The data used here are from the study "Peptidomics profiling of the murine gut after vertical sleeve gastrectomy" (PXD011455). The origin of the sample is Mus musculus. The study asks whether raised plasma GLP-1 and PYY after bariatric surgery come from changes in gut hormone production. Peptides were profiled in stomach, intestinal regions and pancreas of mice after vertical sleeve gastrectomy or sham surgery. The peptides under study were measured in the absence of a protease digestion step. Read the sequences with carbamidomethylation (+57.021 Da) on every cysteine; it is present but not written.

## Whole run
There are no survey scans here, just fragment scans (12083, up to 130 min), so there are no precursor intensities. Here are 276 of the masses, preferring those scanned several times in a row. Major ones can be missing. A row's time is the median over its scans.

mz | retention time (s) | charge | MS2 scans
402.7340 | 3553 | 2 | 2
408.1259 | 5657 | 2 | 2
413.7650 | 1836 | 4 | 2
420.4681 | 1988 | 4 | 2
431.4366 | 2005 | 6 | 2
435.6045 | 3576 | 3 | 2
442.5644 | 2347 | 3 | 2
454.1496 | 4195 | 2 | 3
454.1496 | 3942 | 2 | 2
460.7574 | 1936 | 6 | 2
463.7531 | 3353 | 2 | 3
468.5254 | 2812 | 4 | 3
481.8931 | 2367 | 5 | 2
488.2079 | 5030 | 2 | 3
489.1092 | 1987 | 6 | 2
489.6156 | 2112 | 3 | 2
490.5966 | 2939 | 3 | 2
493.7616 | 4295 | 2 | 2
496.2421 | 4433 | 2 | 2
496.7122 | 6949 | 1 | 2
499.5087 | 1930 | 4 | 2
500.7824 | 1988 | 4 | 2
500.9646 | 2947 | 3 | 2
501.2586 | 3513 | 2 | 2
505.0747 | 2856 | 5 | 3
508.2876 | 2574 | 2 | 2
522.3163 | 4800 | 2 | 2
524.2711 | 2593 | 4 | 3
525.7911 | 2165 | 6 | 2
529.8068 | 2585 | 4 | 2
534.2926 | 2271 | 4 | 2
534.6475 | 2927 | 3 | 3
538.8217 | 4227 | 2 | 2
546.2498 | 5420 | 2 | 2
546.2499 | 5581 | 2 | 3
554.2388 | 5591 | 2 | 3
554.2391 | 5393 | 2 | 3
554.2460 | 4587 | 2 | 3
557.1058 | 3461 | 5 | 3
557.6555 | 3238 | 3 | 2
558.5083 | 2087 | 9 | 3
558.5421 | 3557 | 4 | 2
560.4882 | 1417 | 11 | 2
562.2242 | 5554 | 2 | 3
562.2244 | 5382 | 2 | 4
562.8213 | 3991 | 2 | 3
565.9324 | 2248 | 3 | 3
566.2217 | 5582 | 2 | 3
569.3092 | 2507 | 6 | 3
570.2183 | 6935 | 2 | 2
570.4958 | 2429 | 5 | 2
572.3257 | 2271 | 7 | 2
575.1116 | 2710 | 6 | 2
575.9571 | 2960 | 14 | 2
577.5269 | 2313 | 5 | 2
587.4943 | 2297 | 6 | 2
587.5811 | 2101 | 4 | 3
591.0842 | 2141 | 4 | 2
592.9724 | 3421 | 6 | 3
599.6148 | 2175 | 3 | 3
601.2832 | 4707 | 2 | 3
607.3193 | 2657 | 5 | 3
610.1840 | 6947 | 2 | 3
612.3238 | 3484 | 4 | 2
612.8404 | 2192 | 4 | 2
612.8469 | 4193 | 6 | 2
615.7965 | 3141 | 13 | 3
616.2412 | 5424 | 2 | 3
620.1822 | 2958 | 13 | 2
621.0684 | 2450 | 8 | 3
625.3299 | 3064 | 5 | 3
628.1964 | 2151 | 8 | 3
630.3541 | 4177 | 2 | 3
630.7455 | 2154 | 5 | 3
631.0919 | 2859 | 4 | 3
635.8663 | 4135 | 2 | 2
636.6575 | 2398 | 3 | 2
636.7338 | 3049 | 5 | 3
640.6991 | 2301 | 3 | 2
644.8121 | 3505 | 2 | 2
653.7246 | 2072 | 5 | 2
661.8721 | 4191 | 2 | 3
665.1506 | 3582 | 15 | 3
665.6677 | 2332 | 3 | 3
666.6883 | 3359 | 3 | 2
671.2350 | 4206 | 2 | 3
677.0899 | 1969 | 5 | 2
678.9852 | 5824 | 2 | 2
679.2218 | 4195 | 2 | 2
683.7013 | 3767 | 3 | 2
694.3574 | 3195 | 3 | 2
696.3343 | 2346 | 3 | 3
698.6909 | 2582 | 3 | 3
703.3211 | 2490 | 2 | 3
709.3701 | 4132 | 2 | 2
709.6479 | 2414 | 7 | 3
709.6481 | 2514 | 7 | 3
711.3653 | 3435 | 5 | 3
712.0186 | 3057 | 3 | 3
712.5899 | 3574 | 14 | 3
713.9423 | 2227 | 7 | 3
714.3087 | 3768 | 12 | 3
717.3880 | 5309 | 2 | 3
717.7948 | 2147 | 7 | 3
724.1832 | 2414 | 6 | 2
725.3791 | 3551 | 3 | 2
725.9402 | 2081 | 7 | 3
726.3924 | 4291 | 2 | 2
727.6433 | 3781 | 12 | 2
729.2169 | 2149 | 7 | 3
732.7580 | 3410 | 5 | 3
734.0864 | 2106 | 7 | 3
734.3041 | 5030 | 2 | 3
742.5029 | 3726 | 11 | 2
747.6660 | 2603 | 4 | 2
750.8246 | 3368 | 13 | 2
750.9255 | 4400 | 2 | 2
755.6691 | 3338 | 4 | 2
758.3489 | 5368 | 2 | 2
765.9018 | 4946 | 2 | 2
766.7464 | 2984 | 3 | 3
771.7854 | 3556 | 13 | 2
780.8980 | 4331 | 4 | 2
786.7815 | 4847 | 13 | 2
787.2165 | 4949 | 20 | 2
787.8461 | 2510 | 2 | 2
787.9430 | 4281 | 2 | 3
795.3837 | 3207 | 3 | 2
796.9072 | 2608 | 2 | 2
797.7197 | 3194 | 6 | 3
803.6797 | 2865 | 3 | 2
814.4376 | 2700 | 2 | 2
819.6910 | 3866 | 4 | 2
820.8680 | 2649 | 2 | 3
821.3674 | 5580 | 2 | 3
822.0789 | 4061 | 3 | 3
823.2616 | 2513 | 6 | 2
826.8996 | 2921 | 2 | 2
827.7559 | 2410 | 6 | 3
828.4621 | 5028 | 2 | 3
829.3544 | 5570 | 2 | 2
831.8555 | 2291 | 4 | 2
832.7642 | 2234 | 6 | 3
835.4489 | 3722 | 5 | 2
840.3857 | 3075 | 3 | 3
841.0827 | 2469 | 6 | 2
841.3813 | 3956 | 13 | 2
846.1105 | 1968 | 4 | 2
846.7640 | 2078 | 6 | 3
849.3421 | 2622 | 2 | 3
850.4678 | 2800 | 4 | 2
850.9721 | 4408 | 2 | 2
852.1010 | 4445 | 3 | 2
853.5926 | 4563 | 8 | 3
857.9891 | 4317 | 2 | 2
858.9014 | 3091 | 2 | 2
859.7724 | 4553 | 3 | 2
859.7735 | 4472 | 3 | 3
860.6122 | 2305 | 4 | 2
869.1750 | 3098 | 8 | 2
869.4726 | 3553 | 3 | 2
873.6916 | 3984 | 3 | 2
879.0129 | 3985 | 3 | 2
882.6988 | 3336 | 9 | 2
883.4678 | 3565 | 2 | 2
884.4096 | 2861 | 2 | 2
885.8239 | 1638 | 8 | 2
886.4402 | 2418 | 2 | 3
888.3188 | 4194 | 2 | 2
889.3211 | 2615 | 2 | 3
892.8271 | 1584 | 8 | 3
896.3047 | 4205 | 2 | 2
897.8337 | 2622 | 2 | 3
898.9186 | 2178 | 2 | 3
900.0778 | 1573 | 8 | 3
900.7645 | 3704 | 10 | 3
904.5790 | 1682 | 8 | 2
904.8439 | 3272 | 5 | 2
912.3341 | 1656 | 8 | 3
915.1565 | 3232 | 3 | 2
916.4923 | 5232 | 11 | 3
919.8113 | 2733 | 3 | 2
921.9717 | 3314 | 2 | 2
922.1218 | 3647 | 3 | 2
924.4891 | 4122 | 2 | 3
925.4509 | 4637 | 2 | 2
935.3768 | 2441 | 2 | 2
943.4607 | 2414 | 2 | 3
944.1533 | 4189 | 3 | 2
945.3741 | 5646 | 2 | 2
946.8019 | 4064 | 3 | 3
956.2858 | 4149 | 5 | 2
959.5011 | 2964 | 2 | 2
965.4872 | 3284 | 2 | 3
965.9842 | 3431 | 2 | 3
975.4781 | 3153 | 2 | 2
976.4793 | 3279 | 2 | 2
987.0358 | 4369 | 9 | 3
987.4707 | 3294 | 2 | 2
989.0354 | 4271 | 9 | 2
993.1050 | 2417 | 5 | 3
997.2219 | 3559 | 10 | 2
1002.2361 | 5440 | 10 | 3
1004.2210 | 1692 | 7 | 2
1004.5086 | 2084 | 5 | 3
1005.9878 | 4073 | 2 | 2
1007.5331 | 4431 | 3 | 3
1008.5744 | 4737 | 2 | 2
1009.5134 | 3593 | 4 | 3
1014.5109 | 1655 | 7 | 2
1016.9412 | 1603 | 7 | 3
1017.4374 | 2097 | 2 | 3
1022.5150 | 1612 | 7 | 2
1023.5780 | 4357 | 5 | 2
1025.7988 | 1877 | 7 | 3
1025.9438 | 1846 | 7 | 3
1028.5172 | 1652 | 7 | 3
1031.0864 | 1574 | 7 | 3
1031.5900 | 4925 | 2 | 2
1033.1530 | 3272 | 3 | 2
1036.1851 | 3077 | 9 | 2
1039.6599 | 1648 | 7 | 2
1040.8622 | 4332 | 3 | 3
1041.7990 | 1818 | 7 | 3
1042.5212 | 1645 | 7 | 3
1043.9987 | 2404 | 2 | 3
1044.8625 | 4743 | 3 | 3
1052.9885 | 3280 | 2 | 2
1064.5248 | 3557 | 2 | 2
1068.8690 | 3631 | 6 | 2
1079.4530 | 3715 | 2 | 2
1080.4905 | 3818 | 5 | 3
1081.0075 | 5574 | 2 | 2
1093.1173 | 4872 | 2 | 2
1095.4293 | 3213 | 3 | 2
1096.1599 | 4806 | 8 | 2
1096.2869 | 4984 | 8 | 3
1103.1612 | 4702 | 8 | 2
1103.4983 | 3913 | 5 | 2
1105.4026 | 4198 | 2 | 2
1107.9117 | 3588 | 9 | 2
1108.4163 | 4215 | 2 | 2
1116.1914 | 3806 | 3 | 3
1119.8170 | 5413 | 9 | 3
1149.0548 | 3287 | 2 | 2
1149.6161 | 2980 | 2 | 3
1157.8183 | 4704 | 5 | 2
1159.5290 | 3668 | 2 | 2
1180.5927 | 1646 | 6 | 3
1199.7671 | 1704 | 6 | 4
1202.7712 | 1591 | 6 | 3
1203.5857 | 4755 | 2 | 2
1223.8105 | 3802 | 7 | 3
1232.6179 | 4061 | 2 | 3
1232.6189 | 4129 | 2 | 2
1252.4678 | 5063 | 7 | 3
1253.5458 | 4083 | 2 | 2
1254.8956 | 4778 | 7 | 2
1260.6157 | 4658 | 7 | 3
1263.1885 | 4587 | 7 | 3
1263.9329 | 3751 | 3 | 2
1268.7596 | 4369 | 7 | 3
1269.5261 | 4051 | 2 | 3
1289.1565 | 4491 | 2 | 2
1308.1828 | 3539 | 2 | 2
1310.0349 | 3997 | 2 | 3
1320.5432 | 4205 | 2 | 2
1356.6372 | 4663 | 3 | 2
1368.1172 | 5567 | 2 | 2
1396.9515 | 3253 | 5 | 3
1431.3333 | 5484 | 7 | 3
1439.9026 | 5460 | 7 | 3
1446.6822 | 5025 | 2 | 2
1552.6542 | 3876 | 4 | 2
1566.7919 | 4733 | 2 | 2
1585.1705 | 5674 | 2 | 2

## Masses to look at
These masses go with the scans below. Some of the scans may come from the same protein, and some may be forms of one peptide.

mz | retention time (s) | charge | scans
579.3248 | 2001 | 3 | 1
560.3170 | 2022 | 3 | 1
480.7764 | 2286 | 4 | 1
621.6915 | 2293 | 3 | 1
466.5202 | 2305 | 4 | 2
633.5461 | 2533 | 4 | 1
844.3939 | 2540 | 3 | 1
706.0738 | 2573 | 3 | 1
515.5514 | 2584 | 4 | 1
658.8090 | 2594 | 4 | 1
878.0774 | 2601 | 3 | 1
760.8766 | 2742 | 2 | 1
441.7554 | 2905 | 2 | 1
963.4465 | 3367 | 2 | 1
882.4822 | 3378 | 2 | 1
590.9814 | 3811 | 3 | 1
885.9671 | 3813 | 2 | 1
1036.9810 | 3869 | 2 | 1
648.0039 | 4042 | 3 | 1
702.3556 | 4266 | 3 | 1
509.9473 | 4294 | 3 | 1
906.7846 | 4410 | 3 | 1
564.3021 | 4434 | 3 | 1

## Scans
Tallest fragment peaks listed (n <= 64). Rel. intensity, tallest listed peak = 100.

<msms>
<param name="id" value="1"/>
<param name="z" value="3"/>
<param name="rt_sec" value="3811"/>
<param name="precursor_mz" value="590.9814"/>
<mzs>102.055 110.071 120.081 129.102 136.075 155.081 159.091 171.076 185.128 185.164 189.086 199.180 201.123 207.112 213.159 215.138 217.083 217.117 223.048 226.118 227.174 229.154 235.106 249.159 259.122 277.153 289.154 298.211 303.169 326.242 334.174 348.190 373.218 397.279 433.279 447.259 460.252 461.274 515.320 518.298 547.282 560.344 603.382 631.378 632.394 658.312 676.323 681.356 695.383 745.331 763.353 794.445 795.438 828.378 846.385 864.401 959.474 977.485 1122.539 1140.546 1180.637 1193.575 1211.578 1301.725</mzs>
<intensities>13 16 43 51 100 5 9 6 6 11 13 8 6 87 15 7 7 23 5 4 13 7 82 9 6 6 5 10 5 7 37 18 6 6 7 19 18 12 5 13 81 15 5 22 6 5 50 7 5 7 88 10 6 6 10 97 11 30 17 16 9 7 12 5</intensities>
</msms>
Interpreted peaks: y2 217.117 | y3 373.218 | y4 460.252 | y5 547.282 | y6 676.323 | y7 763.353 | y8 864.401 | y9 977.485 | y10 1140.546 | y11 1211.578 | b2 235.106 | b3 334.174 | b4 447.259 | b5 560.344 | b6 631.378 | b7 794.445 | y1-H2O 102.055 | y6-H2O 658.312 | y8-H2O 846.385 | y9-H2O 959.474 | y10-H2O 1122.539 | y11-H2O 1193.575 | a2 207.112 | a6 603.382 | TS-H2O internal 171.076 | LA internal 185.128 | VL-CO internal 185.164 | TS internal 189.086 | LL-CO internal 199.180 | VL internal 213.159 | LT internal 215.138 | SE internal 217.083 | LL internal 227.174 | YL-CO internal 249.159 | YL internal 277.153 | LLA internal 298.211 | VLL internal 326.242 | LAY internal 348.190 | VLLA internal 397.279 | LLAY internal 461.274 | immonium Y 136.075
Top hit: AYVLLAYLTSESSRPT
Conf.: 99%
Lower-ranked matches: none

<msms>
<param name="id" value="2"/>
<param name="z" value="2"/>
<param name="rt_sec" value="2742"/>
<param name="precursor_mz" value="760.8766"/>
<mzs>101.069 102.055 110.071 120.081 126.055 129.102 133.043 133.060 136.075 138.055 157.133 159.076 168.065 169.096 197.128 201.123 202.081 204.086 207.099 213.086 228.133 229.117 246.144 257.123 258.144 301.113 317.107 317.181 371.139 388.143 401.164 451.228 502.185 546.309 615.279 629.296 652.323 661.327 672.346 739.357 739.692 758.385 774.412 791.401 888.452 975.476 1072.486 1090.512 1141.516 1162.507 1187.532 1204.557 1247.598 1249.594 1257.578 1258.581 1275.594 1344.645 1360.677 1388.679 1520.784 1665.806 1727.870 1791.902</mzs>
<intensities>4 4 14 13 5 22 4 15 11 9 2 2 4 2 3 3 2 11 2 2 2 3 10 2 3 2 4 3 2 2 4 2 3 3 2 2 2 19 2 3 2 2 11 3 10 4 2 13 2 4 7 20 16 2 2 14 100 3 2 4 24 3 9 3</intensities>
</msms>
Interpreted peaks: y1 133.060 | y2 246.144 | y3 317.181 | b5 661.327 | b6 774.412 | b7 888.452 | b9 1090.512 | b10 1204.557 | b11 1275.594 | b12 1388.679 | y2-H2O 228.133 | y2-NH3 229.117 | b10-NH3 1187.532 | b11-H2O 1257.578 | b11-H2O++ 629.296 | a11 1247.598 | a12 1360.677 | NS internal 202.081 | DNA internal 301.113 | NSD internal 317.107 | SDNA internal 388.143 | immonium E 102.055 | immonium F 120.081
Top hit: FRELDINSDNAIN
Conf.: 90%
Lower-ranked matches: none

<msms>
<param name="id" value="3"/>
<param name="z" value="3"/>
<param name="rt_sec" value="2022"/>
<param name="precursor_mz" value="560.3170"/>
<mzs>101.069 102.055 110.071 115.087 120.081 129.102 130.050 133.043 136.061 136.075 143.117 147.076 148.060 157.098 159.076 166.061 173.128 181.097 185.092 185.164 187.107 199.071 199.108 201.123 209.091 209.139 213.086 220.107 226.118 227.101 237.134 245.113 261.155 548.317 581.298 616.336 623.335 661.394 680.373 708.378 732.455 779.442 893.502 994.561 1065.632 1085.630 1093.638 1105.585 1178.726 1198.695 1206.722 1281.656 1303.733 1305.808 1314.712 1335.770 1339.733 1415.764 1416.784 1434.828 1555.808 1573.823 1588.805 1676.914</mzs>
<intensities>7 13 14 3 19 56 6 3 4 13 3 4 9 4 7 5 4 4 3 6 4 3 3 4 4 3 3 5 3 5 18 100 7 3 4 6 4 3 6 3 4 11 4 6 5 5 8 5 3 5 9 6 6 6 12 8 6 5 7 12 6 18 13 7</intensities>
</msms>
Interpreted peaks: y1 148.060 | y2 245.113 | y12 1314.712 | b2 237.134 | b5 581.298 | b6 680.373 | b7 779.442 | b9 994.561 | b10 1093.638 | b11 1206.722 | b13 1434.828 | y1-H2O 130.050 | y2-H2O 227.101 | a2 209.139 | a11 1178.726 | TV-CO internal 173.128 | SV internal 187.107 | TV internal 201.123 | immonium E 102.055 | immonium H 110.071
Top hit: VHKDTVVKSVIVEPE
Conf.: 99%
Lower-ranked matches: none

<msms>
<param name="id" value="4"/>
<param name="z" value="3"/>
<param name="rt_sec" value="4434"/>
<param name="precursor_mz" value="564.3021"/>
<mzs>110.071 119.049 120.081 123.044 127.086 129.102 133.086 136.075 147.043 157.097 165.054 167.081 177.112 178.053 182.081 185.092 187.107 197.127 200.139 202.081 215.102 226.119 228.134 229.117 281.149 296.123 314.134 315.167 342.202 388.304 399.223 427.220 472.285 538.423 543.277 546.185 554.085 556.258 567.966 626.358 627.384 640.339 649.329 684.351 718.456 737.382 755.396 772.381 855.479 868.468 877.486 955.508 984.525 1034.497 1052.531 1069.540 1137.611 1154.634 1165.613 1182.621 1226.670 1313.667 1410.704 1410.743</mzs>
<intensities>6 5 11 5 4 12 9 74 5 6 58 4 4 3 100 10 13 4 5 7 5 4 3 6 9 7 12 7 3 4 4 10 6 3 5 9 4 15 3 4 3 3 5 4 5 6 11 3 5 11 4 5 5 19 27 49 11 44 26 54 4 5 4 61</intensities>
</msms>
Interpreted peaks: y1 182.081 | y2 281.149 | b2 185.092 | b3 314.134 | b4 427.220 | b5 556.258 | b6 684.351 | b7 755.396 | b8 868.468 | b9 955.508 | b10 1069.540 | b11 1182.621 | b13 1410.743 | b2-H2O 167.081 | b3-H2O 296.123 | b7-H2O 737.382 | b10-NH3 1052.531 | b11-NH3 1165.613 | a2 157.097 | a4 399.223 | a11 1154.634 | DV-CO internal 187.107 | KA internal 200.139 | SN internal 202.081 | DV internal 215.102 | NL internal 228.134 | ID internal 229.117 | LSN internal 315.167 | LID internal 342.202 | immonium Y 136.075
Top hit: PSELEKALSNLIDVY
Conf.: 99%
Lower-ranked matches: none

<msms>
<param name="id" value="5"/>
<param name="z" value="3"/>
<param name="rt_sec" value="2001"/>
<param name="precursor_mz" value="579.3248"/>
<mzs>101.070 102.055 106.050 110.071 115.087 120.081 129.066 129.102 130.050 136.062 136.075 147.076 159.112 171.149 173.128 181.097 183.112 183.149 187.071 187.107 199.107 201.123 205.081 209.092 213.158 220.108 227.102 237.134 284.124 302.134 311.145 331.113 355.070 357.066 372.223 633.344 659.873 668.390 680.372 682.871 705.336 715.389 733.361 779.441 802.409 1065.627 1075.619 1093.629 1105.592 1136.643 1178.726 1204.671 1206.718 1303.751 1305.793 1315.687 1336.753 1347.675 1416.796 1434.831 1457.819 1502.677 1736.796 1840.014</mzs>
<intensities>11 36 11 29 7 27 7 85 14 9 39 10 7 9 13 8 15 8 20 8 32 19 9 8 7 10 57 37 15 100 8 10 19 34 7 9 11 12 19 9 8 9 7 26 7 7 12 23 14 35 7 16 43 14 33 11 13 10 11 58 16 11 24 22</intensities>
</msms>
Relative to scan 3, the neutral mass is about 57.02 Da heavier. Recurring here: that scan's b2, b6, b7, b10, b11 and b13. Shifted by that mass: scan 3's y1 to 205.081 (y2 here), y2 to 302.134 (y3 here).
Interpreted peaks: y2 205.081 | y3 302.134 | b2 237.134 | b6 680.372 | b7 779.441 | b10 1093.629 | b11 1206.718 | b12 1305.793 | b13 1434.831 | y2-H2O 187.071 | y3-H2O 284.124 | b10-H2O 1075.619 | a11 1178.726 | immonium E 102.055 | immonium H 110.071
Top hit: VHKDTVVKSVIVEPEG
Conf.: 99%
Lower-ranked matches: none

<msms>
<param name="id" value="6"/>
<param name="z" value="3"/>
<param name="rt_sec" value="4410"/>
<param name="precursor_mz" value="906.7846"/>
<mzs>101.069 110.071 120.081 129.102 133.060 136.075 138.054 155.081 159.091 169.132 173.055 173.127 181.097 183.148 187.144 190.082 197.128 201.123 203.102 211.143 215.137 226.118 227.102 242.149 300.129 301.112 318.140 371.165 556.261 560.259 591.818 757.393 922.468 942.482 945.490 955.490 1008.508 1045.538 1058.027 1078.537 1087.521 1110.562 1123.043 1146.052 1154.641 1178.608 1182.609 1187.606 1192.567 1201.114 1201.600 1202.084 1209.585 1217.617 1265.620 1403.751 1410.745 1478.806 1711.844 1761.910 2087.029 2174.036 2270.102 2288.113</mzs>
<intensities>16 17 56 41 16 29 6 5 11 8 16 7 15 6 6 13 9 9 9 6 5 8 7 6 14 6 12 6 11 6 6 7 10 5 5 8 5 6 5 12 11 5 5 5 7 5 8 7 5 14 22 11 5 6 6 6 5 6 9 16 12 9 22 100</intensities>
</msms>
Compared with scan 4, this peptide measures about 1027.45 Da heavier. Shared peaks include that scan's b5, b9 and b13.
Interpreted peaks: y1 133.060 | y2 190.082 | y3 318.140 | b5 556.261 | b9 955.490 | b11++ 591.818 | b13 1410.745 | b18 2087.029 | b19 2174.036 | b19++ 1087.521 | b20 2288.113 | b21++ 1201.114 | y2-NH3 173.055 | y3-H2O 300.129 | y3-NH3 301.112 | b19-H2O++ 1078.537 | b20-H2O 2270.102 | LS-CO internal 173.127 | LS internal 201.123 | IQ internal 242.149 | immonium Q 101.069 | immonium H 110.071 | immonium Y 136.075
Top hit: PSELEKALSNLIDVYHNYSNIQGN
Conf.: 90%
Lower-ranked matches: none

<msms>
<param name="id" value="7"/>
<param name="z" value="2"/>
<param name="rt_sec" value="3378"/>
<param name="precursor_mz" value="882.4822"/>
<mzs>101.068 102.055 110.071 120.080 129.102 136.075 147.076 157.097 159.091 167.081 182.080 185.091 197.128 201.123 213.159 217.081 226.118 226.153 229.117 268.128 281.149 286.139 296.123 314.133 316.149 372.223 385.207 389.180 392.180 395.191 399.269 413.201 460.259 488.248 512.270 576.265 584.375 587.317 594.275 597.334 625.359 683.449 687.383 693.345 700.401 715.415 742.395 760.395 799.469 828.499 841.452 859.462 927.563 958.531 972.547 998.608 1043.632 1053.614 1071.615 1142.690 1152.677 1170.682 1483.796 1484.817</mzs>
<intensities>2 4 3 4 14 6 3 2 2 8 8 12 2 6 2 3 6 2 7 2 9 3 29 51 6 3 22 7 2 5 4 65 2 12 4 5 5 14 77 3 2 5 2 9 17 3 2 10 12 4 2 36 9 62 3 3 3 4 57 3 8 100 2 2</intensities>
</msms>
Interpreted peaks: y1 182.080 | y2 281.149 | y5 594.275 | y6 693.345 | b4 372.223 | b6 597.334 | b7 760.395 | b8 859.462 | b9 958.531 | b10 1071.615 | b11 1170.682 | y3-H2O 392.180 | y5-H2O 576.265 | b3-H2O 226.118 | b8-H2O 841.452 | b10-H2O 1053.614 | b11-H2O 1152.677 | a11 1142.690 | PS-CO internal 157.097 | PS-H2O internal 167.081 | PS internal 185.091 | VP internal 197.128 | EV-CO internal 201.123 | VL internal 213.159 | SE internal 217.081 | KP internal 226.153 | EV internal 229.117 | PSE-H2O internal 296.123 | PSE internal 314.133 | SEV internal 316.149 | PQY internal 389.180 | VPSE internal 413.201 | PQYV internal 488.248 | PQYVV internal 587.317 | PQYVVL internal 700.401 | immonium E 102.055 | immonium Y 136.075
Top hit: ATAKPQYVVLVPSEVY
Conf.: 99%
Lower-ranked matches: none

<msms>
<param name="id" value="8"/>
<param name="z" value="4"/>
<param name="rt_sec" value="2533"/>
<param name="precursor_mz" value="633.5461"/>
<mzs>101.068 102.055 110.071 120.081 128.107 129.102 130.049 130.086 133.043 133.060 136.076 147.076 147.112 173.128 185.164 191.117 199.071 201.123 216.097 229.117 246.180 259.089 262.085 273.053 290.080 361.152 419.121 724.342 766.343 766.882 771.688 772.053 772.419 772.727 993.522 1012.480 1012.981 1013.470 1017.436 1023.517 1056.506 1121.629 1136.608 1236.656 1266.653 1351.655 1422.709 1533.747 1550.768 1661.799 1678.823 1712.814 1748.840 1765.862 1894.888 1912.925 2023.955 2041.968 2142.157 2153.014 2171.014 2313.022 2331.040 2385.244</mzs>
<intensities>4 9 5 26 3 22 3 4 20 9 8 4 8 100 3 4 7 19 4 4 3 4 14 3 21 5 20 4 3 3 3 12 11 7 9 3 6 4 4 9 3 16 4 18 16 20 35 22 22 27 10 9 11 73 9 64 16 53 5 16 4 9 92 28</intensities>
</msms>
Interpreted peaks: y1 147.112 | y2 246.180 | y3++ 173.128 | y8 993.522 | y9 1121.629 | y10 1236.656 | y12 1422.709 | y13 1550.768 | y14 1678.823 | y15 1765.862 | y16 1912.925 | y17 2041.968 | y18 2171.014 | y18+++ 724.342 | y19 2331.040 | b2 201.123 | b3 361.152 | y1-H2O 129.102 | y1-NH3 130.086 | y13-NH3 1533.747 | y13-H2O++ 766.882 | y14-NH3 1661.799 | y15-NH3 1748.840 | y17-H2O 2023.955 | y17-H2O++ 1012.480 | y17-NH3++ 1012.981 | y18-H2O 2153.014 | y19-H2O 2313.022 | SQ internal 216.097 | EE internal 259.089 | CE-CO internal 262.085 | CE internal 290.080 | CEE internal 419.121 | immonium E 102.055 | immonium F 120.081 | immonium C(cam) 133.043
Top hit: SICEEFSQQADDKGCFRQVVK
Conf.: 99%
Lower-ranked matches: none

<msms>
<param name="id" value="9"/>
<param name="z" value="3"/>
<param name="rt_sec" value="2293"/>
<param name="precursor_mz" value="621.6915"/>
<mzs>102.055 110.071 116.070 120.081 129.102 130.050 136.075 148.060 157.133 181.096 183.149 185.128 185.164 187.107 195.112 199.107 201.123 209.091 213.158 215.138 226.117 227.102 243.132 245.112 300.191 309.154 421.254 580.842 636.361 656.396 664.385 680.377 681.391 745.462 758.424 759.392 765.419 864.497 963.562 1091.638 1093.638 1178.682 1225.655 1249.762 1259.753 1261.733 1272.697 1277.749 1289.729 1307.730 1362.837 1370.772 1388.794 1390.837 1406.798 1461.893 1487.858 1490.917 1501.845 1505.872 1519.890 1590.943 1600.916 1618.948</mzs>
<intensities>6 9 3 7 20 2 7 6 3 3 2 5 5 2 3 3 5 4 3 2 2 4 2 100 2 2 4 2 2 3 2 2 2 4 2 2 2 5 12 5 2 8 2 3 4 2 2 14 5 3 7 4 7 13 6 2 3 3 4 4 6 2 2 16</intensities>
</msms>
Compared with scan 3, this peptide measures about 184.12 Da heavier. The peaks in common include that scan's y1 and y2. Shifted by that mass: that scan's b2 to 421.254 (b4 here), b5 to 765.419 (b7 here), b6 to 864.497 (b8 here), b7 to 963.562 (b9 here), b9 to 1178.682 (b11 here).
Interpreted peaks: y1 148.060 | y2 245.112 | b2 185.128 | b4 421.254 | b6 664.385 | b7 765.419 | b8 864.497 | b9 963.562 | b10 1091.638 | b11 1178.682 | b12 1277.749 | b13 1390.837 | b14++ 745.462 | b15 1618.948 | y1-H2O 130.050 | y2-H2O 227.102 | b11-H2O++ 580.842 | b12-H2O 1259.753 | b15-H2O 1600.916 | a2 157.133 | a12 1249.762 | a13 1362.837 | a15 1590.943 | LV-CO internal 185.164 | SV internal 187.107 | TV internal 201.123 | LV internal 213.158 | TVV internal 300.191 | immonium E 102.055 | immonium H 110.071
Top hit: ALVHKDTVVKSVIVEPE
Conf.: 99%
Lower-ranked matches: none

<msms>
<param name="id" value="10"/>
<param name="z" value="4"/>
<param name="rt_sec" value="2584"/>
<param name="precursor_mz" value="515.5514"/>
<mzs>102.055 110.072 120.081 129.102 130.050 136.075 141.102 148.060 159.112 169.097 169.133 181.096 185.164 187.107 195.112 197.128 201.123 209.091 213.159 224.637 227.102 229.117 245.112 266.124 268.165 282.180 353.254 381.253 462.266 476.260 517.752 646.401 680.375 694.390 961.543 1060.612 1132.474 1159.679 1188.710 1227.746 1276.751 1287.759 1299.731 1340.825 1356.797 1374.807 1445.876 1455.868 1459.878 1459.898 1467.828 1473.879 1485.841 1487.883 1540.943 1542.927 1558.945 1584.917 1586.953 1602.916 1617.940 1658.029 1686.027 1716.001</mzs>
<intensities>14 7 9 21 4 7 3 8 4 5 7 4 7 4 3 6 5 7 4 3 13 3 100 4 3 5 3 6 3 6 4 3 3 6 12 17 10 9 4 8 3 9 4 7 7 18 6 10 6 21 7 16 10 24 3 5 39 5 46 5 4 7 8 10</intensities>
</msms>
Relative to scan 9, the neutral mass is about 196.12 Da heavier. Shared peaks include that scan's y1 and y2. Moved by the same mass: that scan's b2 to 381.253 (b4 here), b7 to 961.543 (b9 here), b8 to 1060.612 (b10 here), b9 to 1159.679 (b11 here), b11 to 1374.807 (b13 here).
Interpreted peaks: y1 148.060 | y2 245.112 | b2 197.128 | b3 268.165 | b4 381.253 | b9 961.543 | b10 1060.612 | b11 1159.679 | b13 1374.807 | b14 1473.879 | b15 1586.953 | b16 1686.027 | y1-H2O 130.050 | y2-H2O 227.102 | b13-H2O 1356.797 | b14-H2O 1455.868 | a2 169.133 | a4 353.254 | a14 1445.876 | a16 1658.029 | PA-CO internal 141.102 | SV-CO internal 159.112 | PA internal 169.097 | LV-CO internal 185.164 | SV internal 187.107 | TV internal 201.123 | LV internal 213.159 | VE internal 229.117 | PAL internal 282.180 | PALVHK internal 646.401 | immonium E 102.055 | immonium H 110.072
Top hit: VPALVHKDTVVKSVIVEPE
Conf.: 99%
Lower-ranked matches: none

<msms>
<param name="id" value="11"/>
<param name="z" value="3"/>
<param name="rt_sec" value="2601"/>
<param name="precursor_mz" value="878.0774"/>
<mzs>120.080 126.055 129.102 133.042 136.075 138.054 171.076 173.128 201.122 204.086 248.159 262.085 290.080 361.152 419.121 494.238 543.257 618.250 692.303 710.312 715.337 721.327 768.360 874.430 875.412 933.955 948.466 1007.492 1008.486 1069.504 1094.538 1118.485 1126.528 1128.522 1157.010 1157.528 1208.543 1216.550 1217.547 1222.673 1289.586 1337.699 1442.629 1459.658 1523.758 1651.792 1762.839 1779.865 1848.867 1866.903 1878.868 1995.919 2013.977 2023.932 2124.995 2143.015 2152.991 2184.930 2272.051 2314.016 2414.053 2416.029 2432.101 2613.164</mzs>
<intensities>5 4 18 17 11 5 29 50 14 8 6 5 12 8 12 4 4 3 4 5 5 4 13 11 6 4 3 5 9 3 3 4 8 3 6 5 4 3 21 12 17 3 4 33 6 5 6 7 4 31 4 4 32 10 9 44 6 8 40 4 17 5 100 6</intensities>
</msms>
Relative to scan 8, this peptide measures about 101.06 Da heavier. Recurring here: scan 8's b2 and b3. Shifted by that mass: that scan's y9 to 1222.673 (y10 here), y10 to 1337.699 (y11 here), y12 to 1523.758 (y13 here), y13 to 1651.792 (y14 here), y14 to 1779.865 (y15 here).
Interpreted peaks: y2 248.159 | y10 1222.673 | y11 1337.699 | y13 1523.758 | y14 1651.792 | y15 1779.865 | y16 1866.903 | y16++ 933.955 | y17 2013.977 | y17++ 1007.492 | y18 2143.015 | y19 2272.051 | y20 2432.101 | y20++ 1216.550 | b2 201.122 | b3 361.152 | y15-NH3 1762.839 | y16-H2O 1848.867 | y18-H2O 2124.995 | y20-H2O 2414.053 | a2 173.128 | CE-CO internal 262.085 | CE internal 290.080 | CEE internal 419.121 | immonium F 120.080 | immonium C(cam) 133.042
Top hit: SICEEFSQQADDKGCFRQVVKT
Conf.: 99%
Lower-ranked matches: none

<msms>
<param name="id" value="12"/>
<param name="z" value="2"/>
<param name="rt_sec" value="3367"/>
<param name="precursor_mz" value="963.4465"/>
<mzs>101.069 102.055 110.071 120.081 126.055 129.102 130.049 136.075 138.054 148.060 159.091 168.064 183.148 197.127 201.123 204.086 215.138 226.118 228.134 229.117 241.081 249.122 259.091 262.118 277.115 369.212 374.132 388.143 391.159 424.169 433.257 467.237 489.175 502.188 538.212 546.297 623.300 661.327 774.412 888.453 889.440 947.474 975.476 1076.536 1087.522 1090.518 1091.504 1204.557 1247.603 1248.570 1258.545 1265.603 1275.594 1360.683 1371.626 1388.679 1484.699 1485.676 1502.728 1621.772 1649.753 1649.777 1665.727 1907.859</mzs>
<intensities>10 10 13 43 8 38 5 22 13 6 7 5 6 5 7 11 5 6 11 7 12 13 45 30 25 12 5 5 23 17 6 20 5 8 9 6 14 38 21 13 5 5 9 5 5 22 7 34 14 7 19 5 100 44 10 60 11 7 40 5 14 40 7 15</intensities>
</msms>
Compared with scan 2, the neutral mass is about 405.14 Da heavier. Recurring here: scan 2's b5, b6, b7, b9, b10, b11 and b12. Shifted by that mass: scan 2's y1 to 538.212 (y4 here).
Interpreted peaks: y1 148.060 | y3 424.169 | y4 538.212 | b4 546.297 | b5 661.327 | b6 774.412 | b7 888.453 | b8 975.476 | b9 1090.518 | b10 1204.557 | b11 1275.594 | b12 1388.679 | b13 1502.728 | b14 1649.777 | y1-H2O 130.049 | y2-H2O 259.091 | b13-H2O 1484.699 | b13-NH3 1485.676 | a11 1247.603 | a12 1360.683 | LD-CO internal 201.123 | IN internal 228.134 | LD internal 229.117 | FE-CO internal 249.122 | NF internal 262.118 | FE internal 277.115 | SDNA internal 388.143 | NFE internal 391.159 | immonium E 102.055 | immonium F 120.081
Top hit: FRELDINSDNAINFEE
Conf.: 99%
Lower-ranked matches: none

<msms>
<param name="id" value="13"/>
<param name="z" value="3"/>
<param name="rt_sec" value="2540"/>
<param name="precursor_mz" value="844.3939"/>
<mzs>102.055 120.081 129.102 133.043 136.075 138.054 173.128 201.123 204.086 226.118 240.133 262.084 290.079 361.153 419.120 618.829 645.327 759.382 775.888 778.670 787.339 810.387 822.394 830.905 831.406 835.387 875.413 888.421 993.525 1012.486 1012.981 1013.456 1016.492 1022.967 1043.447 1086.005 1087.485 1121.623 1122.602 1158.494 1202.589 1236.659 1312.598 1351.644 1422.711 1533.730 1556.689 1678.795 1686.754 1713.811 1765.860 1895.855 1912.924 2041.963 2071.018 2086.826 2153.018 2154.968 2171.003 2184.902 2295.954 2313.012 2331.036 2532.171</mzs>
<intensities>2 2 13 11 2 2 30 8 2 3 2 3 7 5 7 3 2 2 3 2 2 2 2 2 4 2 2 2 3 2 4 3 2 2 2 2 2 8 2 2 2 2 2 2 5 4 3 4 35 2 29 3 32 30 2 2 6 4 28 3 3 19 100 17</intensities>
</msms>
The same neutral mass as scan 8, in a different charge state and at about the same time. The peaks in common include scan 8's y8, y9, y12, y15, y16, y17, y18 and y19.
Interpreted peaks: y3++ 173.128 | y8 993.525 | y9 1121.623 | y10++ 618.829 | y12 1422.711 | y13++ 775.888 | y15 1765.860 | y16 1912.924 | y17 2041.963 | y18 2171.003 | y18++ 1086.005 | y19 2331.036 | b2 201.123 | b3 361.153 | y1-H2O 129.102 | y13-NH3 1533.730 | y14-H2O++ 830.905 | y14-NH3++ 831.406 | y17-H2O++ 1012.486 | y17-NH3++ 1012.981 | y18-H2O 2153.018 | y19-H2O 2313.012 | CE-CO internal 262.084 | CE internal 290.079 | CEE internal 419.120 | immonium E 102.055 | immonium F 120.081 | immonium C(cam) 133.043
Top hit: SICEEFSQQADDKGCFRQVVK
Conf.: 99%
Lower-ranked matches: none

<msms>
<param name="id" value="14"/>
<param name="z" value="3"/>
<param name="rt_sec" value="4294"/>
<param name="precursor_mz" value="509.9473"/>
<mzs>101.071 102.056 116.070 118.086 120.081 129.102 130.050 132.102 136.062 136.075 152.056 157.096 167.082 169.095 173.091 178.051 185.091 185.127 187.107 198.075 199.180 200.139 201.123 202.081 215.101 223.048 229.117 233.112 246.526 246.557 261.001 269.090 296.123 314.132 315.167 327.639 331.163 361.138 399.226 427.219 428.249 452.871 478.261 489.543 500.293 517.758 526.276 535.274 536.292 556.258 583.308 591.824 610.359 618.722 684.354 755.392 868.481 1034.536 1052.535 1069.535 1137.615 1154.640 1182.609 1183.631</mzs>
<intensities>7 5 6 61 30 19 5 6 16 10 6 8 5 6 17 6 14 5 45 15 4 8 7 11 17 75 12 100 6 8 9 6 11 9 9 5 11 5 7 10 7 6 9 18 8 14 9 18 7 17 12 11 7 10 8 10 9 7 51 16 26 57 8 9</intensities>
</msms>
Against scan 4, the neutral mass is about 163.06 Da lighter. The peaks in common include scan 4's b2, b3, b4, b5, b6, b7, b8 and b10. Moved by the same mass: that scan's y2 to 118.086 (y1 here).
Interpreted peaks: y1 118.086 | y2 233.112 | b2 185.091 | b3 314.132 | b4 427.219 | b5 556.258 | b6 684.354 | b7 755.392 | b8 868.481 | b9++ 478.261 | b10 1069.535 | b10++ 535.274 | b11++ 591.824 | y2-H2O 215.101 | b2-H2O 167.082 | b3-H2O 296.123 | b10-NH3 1052.535 | b10-H2O++ 526.276 | b11-NH3++ 583.308 | a2 157.096 | AL internal 185.127 | KA internal 200.139 | LS internal 201.123 | SN internal 202.081 | ID internal 229.117 | LSN internal 315.167 | LSNL internal 428.249 | immonium E 102.056
Top hit: PSELEKALSNLIDV
Conf.: 99%
Lower-ranked matches: none

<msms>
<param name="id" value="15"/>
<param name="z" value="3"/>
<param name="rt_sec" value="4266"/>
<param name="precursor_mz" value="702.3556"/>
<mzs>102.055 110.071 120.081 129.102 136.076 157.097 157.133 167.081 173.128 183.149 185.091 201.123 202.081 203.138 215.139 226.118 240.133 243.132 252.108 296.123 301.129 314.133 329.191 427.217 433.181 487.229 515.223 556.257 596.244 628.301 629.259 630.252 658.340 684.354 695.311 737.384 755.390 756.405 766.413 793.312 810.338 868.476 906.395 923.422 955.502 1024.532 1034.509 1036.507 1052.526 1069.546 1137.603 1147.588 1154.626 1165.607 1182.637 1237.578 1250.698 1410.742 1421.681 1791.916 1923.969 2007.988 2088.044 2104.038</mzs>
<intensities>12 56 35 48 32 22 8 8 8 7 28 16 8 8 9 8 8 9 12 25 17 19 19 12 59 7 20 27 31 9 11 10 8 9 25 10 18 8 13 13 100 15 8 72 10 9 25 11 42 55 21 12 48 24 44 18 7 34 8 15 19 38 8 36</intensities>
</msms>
Relative to scan 4, this peptide measures about 414.16 Da heavier. Shared peaks include scan 4's b5, b6, b7, b8, b9, b10, b11 and b13. Shifted by that mass: scan 4's y1 to 596.244 (y4 here), y2 to 695.311 (y5 here).
Interpreted peaks: y2 296.123 | y3 433.181 | y4 596.244 | y5 695.311 | y6 810.338 | y7 923.422 | y8 1036.507 | y10 1237.578 | y15 1791.916 | y17 2007.988 | b2 185.091 | b3 314.133 | b4 427.217 | b5 556.257 | b6 684.354 | b7 755.390 | b8 868.476 | b9 955.502 | b10 1069.546 | b11 1182.637 | b13 1410.742 | b17 1923.969 | y6-NH3 793.312 | y7-NH3 906.395 | b2-H2O 167.081 | b7-H2O 737.384 | b10-NH3 1052.526 | b11-NH3 1165.607 | a2 157.097 | LS-CO internal 173.128 | LS internal 201.123 | SN internal 202.081 | EL-CO internal 215.139 | EL internal 243.132 | HN internal 252.108 | YH internal 301.129 | DVYH internal 515.223 | immonium E 102.055 | immonium H 110.071 | immonium Y 136.076
Top hit: PSELEKALSNLIDVYHNY
Conf.: 99%
Lower-ranked matches: none

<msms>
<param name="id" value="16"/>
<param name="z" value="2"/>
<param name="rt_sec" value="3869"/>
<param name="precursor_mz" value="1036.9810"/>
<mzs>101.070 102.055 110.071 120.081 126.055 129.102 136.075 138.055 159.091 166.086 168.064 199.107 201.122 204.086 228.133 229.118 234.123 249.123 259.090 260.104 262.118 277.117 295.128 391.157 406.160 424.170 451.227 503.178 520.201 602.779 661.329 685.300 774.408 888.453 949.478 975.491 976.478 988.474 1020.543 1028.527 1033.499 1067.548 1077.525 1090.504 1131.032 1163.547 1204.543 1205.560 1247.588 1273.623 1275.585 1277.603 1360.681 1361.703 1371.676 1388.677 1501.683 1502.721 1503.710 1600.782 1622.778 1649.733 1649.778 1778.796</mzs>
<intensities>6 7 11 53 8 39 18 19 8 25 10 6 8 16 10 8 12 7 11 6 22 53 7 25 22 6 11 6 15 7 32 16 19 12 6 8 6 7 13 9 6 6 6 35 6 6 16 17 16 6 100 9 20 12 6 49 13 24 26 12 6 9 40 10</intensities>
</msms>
Against scan 12, this peptide measures about 147.07 Da heavier. Recurring here: that scan's b7, b8, b9, b10, b11, b12, b13 and b14. Moved by the same mass: that scan's y1 to 295.128 (y2 here).
Interpreted peaks: y1 166.086 | y2 295.128 | y3 424.170 | b5 661.329 | b6 774.408 | b7 888.453 | b8 975.491 | b9 1090.504 | b10 1204.543 | b10++ 602.779 | b11 1275.585 | b12 1388.677 | b13 1502.721 | b14 1649.778 | y2-H2O 277.117 | y3-H2O 406.160 | a11 1247.588 | a12 1360.681 | LD-CO internal 201.122 | IN internal 228.133 | LD internal 229.118 | NF-CO internal 234.123 | EE internal 259.090 | NF internal 262.118 | NFE internal 391.157 | NFEE internal 520.201 | immonium E 102.055 | immonium F 120.081
Top hit: FRELDINSDNAINFEEF
Conf.: 99%
Lower-ranked matches: none

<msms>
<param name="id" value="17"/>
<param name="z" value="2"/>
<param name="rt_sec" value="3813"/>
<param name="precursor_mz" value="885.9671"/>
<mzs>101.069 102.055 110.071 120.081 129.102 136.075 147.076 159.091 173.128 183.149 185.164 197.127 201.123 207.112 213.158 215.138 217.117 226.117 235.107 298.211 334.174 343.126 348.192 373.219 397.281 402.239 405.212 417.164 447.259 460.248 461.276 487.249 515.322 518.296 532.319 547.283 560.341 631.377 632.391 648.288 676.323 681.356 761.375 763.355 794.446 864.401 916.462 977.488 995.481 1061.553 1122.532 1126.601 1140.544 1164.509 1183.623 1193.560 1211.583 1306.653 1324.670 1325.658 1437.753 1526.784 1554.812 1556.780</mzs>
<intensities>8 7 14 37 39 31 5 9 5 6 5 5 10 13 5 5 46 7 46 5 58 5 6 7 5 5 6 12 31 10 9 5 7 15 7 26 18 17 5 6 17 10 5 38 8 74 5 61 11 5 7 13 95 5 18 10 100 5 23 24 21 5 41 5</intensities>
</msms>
Same neutral mass as scan 1, in a different charge state and at about the same time. Shared peaks include that scan's y4, y5, y6, y7, y8, y9, y10 and y11.
Interpreted peaks: y2 217.117 | y3 373.219 | y4 460.248 | y5 547.283 | y6 676.323 | y7 763.355 | y8 864.401 | y9 977.488 | y10 1140.544 | y11 1211.583 | y12 1324.670 | y13 1437.753 | b2 235.107 | b3 334.174 | b4 447.259 | b5 560.341 | b6 631.377 | b7 794.446 | b14 1554.812 | y1-H2O 102.055 | y10-H2O 1122.532 | y12-H2O 1306.653 | a2 207.112 | VL-CO internal 185.164 | LT-H2O internal 197.127 | VL internal 213.158 | LT internal 215.138 | LLA internal 298.211 | LAY internal 348.192 | VLLA internal 397.281 | LLAY internal 461.276 | immonium Y 136.075
Top hit: AYVLLAYLTSESSRPT
Conf.: 99%
Lower-ranked matches: none

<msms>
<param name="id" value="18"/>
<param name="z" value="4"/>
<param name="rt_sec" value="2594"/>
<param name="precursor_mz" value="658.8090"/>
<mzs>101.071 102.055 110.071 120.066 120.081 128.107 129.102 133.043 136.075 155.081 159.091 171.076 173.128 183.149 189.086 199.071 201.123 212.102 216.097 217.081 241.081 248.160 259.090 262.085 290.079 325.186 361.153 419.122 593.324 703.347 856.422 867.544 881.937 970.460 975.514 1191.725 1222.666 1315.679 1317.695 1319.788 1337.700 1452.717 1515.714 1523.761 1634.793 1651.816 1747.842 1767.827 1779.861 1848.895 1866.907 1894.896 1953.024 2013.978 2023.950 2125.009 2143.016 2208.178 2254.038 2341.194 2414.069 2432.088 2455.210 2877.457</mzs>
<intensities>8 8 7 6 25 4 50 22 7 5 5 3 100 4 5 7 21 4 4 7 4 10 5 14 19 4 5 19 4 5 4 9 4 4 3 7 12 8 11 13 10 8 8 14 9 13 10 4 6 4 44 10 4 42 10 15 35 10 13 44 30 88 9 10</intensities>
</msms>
Same neutral mass as scan 11, at another charge and at about the same time. The peaks in common include scan 11's y11, y13, y14, y15, y16, y17, y18 and y20.
Interpreted peaks: y1 120.066 | y2 248.160 | y10 1222.666 | y11 1337.700 | y12 1452.717 | y13 1523.761 | y14 1651.816 | y15 1779.861 | y16 1866.907 | y17 2013.978 | y18 2143.016 | y20 2432.088 | b2 201.123 | b3 361.153 | y1-H2O 102.055 | y14-NH3 1634.793 | y15-NH3++ 881.937 | y16-H2O 1848.895 | y18-H2O 2125.009 | y19-H2O 2254.038 | y20-H2O 2414.069 | a2 173.128 | SQ internal 216.097 | EE-H2O internal 241.081 | EE internal 259.090 | CE-CO internal 262.085 | CE internal 290.079 | CEE internal 419.122 | immonium Q 101.071 | immonium F 120.081 | immonium C(cam) 133.043
Top hit: SICEEFSQQADDKGCFRQVVKT
Conf.: 99%
Lower-ranked matches: none

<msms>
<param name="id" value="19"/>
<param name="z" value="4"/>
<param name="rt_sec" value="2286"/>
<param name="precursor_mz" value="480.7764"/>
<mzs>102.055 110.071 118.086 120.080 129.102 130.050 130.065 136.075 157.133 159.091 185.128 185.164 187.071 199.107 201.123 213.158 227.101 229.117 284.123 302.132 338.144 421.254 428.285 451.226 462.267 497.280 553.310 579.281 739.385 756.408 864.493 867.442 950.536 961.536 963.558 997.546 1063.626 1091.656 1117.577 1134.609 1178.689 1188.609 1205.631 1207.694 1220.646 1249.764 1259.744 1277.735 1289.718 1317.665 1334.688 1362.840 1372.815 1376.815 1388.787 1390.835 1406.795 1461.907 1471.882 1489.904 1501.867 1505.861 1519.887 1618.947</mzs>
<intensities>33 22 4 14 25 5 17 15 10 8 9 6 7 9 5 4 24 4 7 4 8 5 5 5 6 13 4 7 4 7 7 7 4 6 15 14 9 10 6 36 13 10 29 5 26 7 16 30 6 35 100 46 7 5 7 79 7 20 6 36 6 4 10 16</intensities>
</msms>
Compared with scan 9, the neutral mass is about 57.02 Da heavier. Shared peaks include scan 9's b2, b4, b8, b9, b10, b11, b13 and b15. Shifted by that mass: that scan's y2 to 302.132 (y3 here).
Interpreted peaks: y3 302.132 | b2 185.128 | b4 421.254 | b8 864.493 | b9 963.558 | b10 1091.656 | b11 1178.689 | b13 1390.835 | b14 1489.904 | b15 1618.947 | y2-H2O 187.071 | y3-H2O 284.123 | b12-H2O 1259.744 | b13-H2O 1372.815 | b14-H2O 1471.882 | a2 157.133 | a13 1362.840 | a14 1461.907 | TVVK internal 428.285 | immonium E 102.055 | immonium H 110.071
Top hit: ALVHKDTVVKSVIVEPEG
Conf.: 99%
Lower-ranked matches: none

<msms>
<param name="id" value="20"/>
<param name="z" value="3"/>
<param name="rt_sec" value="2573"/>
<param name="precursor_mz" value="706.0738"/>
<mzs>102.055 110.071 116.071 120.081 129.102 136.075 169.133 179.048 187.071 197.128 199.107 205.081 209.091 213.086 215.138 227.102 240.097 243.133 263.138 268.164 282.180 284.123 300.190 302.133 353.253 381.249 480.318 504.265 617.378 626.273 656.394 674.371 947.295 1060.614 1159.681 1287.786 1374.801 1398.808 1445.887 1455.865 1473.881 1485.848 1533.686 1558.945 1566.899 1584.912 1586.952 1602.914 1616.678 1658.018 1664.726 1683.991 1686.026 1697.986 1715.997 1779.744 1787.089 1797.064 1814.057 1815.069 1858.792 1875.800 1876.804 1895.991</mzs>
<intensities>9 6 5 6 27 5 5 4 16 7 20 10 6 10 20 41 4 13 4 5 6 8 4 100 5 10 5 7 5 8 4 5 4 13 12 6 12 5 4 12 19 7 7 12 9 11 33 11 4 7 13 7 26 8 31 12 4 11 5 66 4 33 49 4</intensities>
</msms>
Against scan 10, this peptide measures about 57.02 Da heavier. Recurring here: scan 10's b3, b4, b10, b11, b13, b14, b15 and b16. Moved by the same mass: scan 10's y1 to 205.081 (y2 here), y2 to 302.133 (y3 here).
Interpreted peaks: y2 205.081 | y3 302.133 | b2 197.128 | b3 268.164 | b4 381.249 | b5 480.318 | b6 617.378 | b10 1060.614 | b11 1159.681 | b12 1287.786 | b13 1374.801 | b14 1473.881 | b15 1586.952 | b16 1686.026 | b17 1815.069 | y2-H2O 187.071 | y3-H2O 284.123 | b6-H2O++ 300.190 | b14-H2O 1455.865 | b17-H2O 1797.064 | a2 169.133 | a4 353.253 | a14 1445.887 | EP-CO internal 199.107 | EP-H2O internal 209.091 | EP internal 227.102 | PAL internal 282.180 | immonium E 102.055 | immonium H 110.071
Top hit: VPALVHKDTVVKSVIVEPEG
Conf.: 99%
Lower-ranked matches: none

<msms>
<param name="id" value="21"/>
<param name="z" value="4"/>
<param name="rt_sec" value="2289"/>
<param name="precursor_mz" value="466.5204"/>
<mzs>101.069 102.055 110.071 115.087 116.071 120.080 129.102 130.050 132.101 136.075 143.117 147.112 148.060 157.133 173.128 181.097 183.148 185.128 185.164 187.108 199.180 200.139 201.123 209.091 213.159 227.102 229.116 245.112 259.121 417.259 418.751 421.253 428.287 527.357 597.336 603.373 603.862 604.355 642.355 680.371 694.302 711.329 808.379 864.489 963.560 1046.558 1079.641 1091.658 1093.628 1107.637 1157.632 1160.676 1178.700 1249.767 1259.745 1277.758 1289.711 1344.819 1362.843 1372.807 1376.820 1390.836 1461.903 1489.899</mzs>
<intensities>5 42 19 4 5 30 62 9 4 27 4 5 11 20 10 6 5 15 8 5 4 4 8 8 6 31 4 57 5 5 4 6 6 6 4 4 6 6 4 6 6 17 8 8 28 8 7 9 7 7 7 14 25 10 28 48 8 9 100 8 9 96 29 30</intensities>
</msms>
Same neutral mass as scan 9, at another charge and at about the same time. The peaks in common include scan 9's b4, b8, b9, b10, b12, b13, y1 and y2.
Interpreted peaks: y1 148.060 | y2 245.112 | b2 185.128 | b4 421.253 | b8 864.489 | b9 963.560 | b10 1091.658 | b12 1277.758 | b13 1390.836 | b14 1489.899 | y1-H2O 130.050 | y2-H2O 227.102 | b11-H2O 1160.676 | b12-H2O 1259.745 | a2 157.133 | a13 1362.843 | a14 1461.903 | TV-CO internal 173.128 | LV-CO internal 185.164 | SV internal 187.108 | TV internal 201.123 | LV internal 213.159 | VE internal 229.116 | TVVK internal 428.287 | immonium E 102.055 | immonium H 110.071
Top hit: ALVHKDTVVKSVIVEPE
Conf.: 99%
Lower-ranked matches: none

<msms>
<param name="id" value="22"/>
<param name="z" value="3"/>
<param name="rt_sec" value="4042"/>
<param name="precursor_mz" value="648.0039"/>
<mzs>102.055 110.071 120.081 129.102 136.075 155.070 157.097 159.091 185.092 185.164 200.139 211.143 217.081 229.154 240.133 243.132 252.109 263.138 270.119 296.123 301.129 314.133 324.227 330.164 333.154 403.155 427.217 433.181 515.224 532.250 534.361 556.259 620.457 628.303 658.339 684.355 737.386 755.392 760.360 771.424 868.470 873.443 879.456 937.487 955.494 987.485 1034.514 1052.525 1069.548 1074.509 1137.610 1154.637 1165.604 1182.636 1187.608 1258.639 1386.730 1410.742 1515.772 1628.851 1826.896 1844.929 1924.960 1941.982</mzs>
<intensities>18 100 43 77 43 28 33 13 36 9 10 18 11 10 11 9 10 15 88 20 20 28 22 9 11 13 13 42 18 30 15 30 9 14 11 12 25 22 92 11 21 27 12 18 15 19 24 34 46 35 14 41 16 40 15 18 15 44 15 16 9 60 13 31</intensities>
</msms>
Compared with scan 15, this peptide measures about 163.06 Da lighter. The peaks in common include that scan's b4, b5, b6, b7, b8, b10, b11 and b13. Shifted by that mass: that scan's y3 to 270.119 (y2 here), y4 to 433.181 (y3 here), y5 to 532.250 (y4 here), y7 to 760.360 (y6 here), y8 to 873.443 (y7 here).
Interpreted peaks: y2 270.119 | y3 433.181 | y4 532.250 | y6 760.360 | y7 873.443 | y8 987.485 | y9 1074.509 | y10 1187.608 | y11 1258.639 | y12 1386.730 | y13 1515.772 | y14 1628.851 | y15++ 879.456 | y16 1844.929 | b2 185.092 | b3 314.133 | b4 427.217 | b5 556.259 | b6 684.355 | b7 755.392 | b8 868.470 | b10 1069.548 | b11 1182.636 | b13 1410.742 | y2-H2O 252.109 | y4-NH3 515.224 | b3-H2O 296.123 | b7-H2O 737.386 | b9-H2O 937.487 | b10-NH3 1052.525 | b11-NH3 1165.604 | a2 157.097 | a11 1154.637 | precursor 1941.982 | KA internal 200.139 | SE internal 217.081 | EL internal 243.132 | VY internal 263.138 | YH internal 301.129 | SEL internal 330.164 | immonium E 102.055 | immonium H 110.071 | immonium Y 136.075
Top hit: PSELEKALSNLIDVYHN
Conf.: 99%
Lower-ranked matches: none

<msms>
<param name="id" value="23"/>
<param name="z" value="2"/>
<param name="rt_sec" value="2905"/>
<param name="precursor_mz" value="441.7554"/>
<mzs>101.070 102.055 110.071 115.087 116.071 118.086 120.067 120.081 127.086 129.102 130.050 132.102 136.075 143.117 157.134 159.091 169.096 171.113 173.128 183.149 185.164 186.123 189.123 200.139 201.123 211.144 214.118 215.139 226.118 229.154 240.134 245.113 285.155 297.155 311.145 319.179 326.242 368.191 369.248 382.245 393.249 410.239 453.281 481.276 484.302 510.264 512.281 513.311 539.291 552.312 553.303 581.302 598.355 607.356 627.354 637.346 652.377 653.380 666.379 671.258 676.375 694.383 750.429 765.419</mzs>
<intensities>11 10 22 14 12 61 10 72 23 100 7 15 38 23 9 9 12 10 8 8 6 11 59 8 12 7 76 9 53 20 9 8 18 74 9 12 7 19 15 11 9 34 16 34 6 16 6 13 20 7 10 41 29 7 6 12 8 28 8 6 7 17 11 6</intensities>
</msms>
Interpreted peaks: y1 118.086 | y2 189.123 | y6 598.355 | b3 214.118 | b4 285.155 | b6 510.264 | b7 581.302 | b8 694.383 | b9 765.419 | y2-H2O 171.113 | b8-H2O 676.375 | a3 186.123 | a7 553.303 | APQ internal 297.155 | APQA internal 368.191 | PQAL internal 410.239 | PQALA internal 481.276 | immonium Q 101.070
Top hit: GGVAPQALAV
Conf.: 95%
Lower-ranked matches: none

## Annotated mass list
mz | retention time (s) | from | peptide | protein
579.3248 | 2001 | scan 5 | VHKDTVVKSVIVEPEG | Pzp
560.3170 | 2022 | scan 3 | VHKDTVVKSVIVEPE | Pzp
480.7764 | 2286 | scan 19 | ALVHKDTVVKSVIVEPEG | Pzp
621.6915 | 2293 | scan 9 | ALVHKDTVVKSVIVEPE | Pzp
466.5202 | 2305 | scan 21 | ALVHKDTVVKSVIVEPE | Pzp
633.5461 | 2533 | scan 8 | SICEEFSQQADDKGCFRQVVK | Pzp
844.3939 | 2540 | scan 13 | SICEEFSQQADDKGCFRQVVK | Pzp
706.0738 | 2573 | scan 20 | VPALVHKDTVVKSVIVEPEG | Pzp
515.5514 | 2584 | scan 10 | VPALVHKDTVVKSVIVEPE | Pzp
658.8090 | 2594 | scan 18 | SICEEFSQQADDKGCFRQVVKT | Pzp
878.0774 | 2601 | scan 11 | SICEEFSQQADDKGCFRQVVKT | Pzp
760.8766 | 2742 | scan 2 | FRELDINSDNAIN | S100a8
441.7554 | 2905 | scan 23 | GGVAPQALAV | Pzp
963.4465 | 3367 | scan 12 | FRELDINSDNAINFEE | S100a8
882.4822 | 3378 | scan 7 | ATAKPQYVVLVPSEVY | Pzp
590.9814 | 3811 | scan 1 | AYVLLAYLTSESSRPT | Pzp
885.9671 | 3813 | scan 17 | AYVLLAYLTSESSRPT | Pzp
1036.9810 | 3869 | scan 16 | FRELDINSDNAINFEEF | S100a8
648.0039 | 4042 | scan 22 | PSELEKALSNLIDVYHN | S100a8
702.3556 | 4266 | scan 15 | PSELEKALSNLIDVYHNY | S100a8
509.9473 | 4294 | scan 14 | PSELEKALSNLIDV | S100a8
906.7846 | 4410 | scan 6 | PSELEKALSNLIDVYHNYSNIQGN | S100a8
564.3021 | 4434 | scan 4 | PSELEKALSNLIDVY | S100a8

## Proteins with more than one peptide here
- Scans 1, 3, 5, 7, 8, 9, 10, 11, 13, 17, 18, 19, 20, 21 and 23: 11 peptides of Pregnancy zone protein (Pzp, Q61838). These scans cover residues 25-40, 284-305, 699-708, 902-921 and 1223-1238 of its 1495 residues.
- Scans 2, 4, 6, 12, 14, 15, 16 and 22: 8 peptides of Protein S100-A8 (S100a8, P27005). These scans cover residues 2-25 and 55-71 of its 89 residues.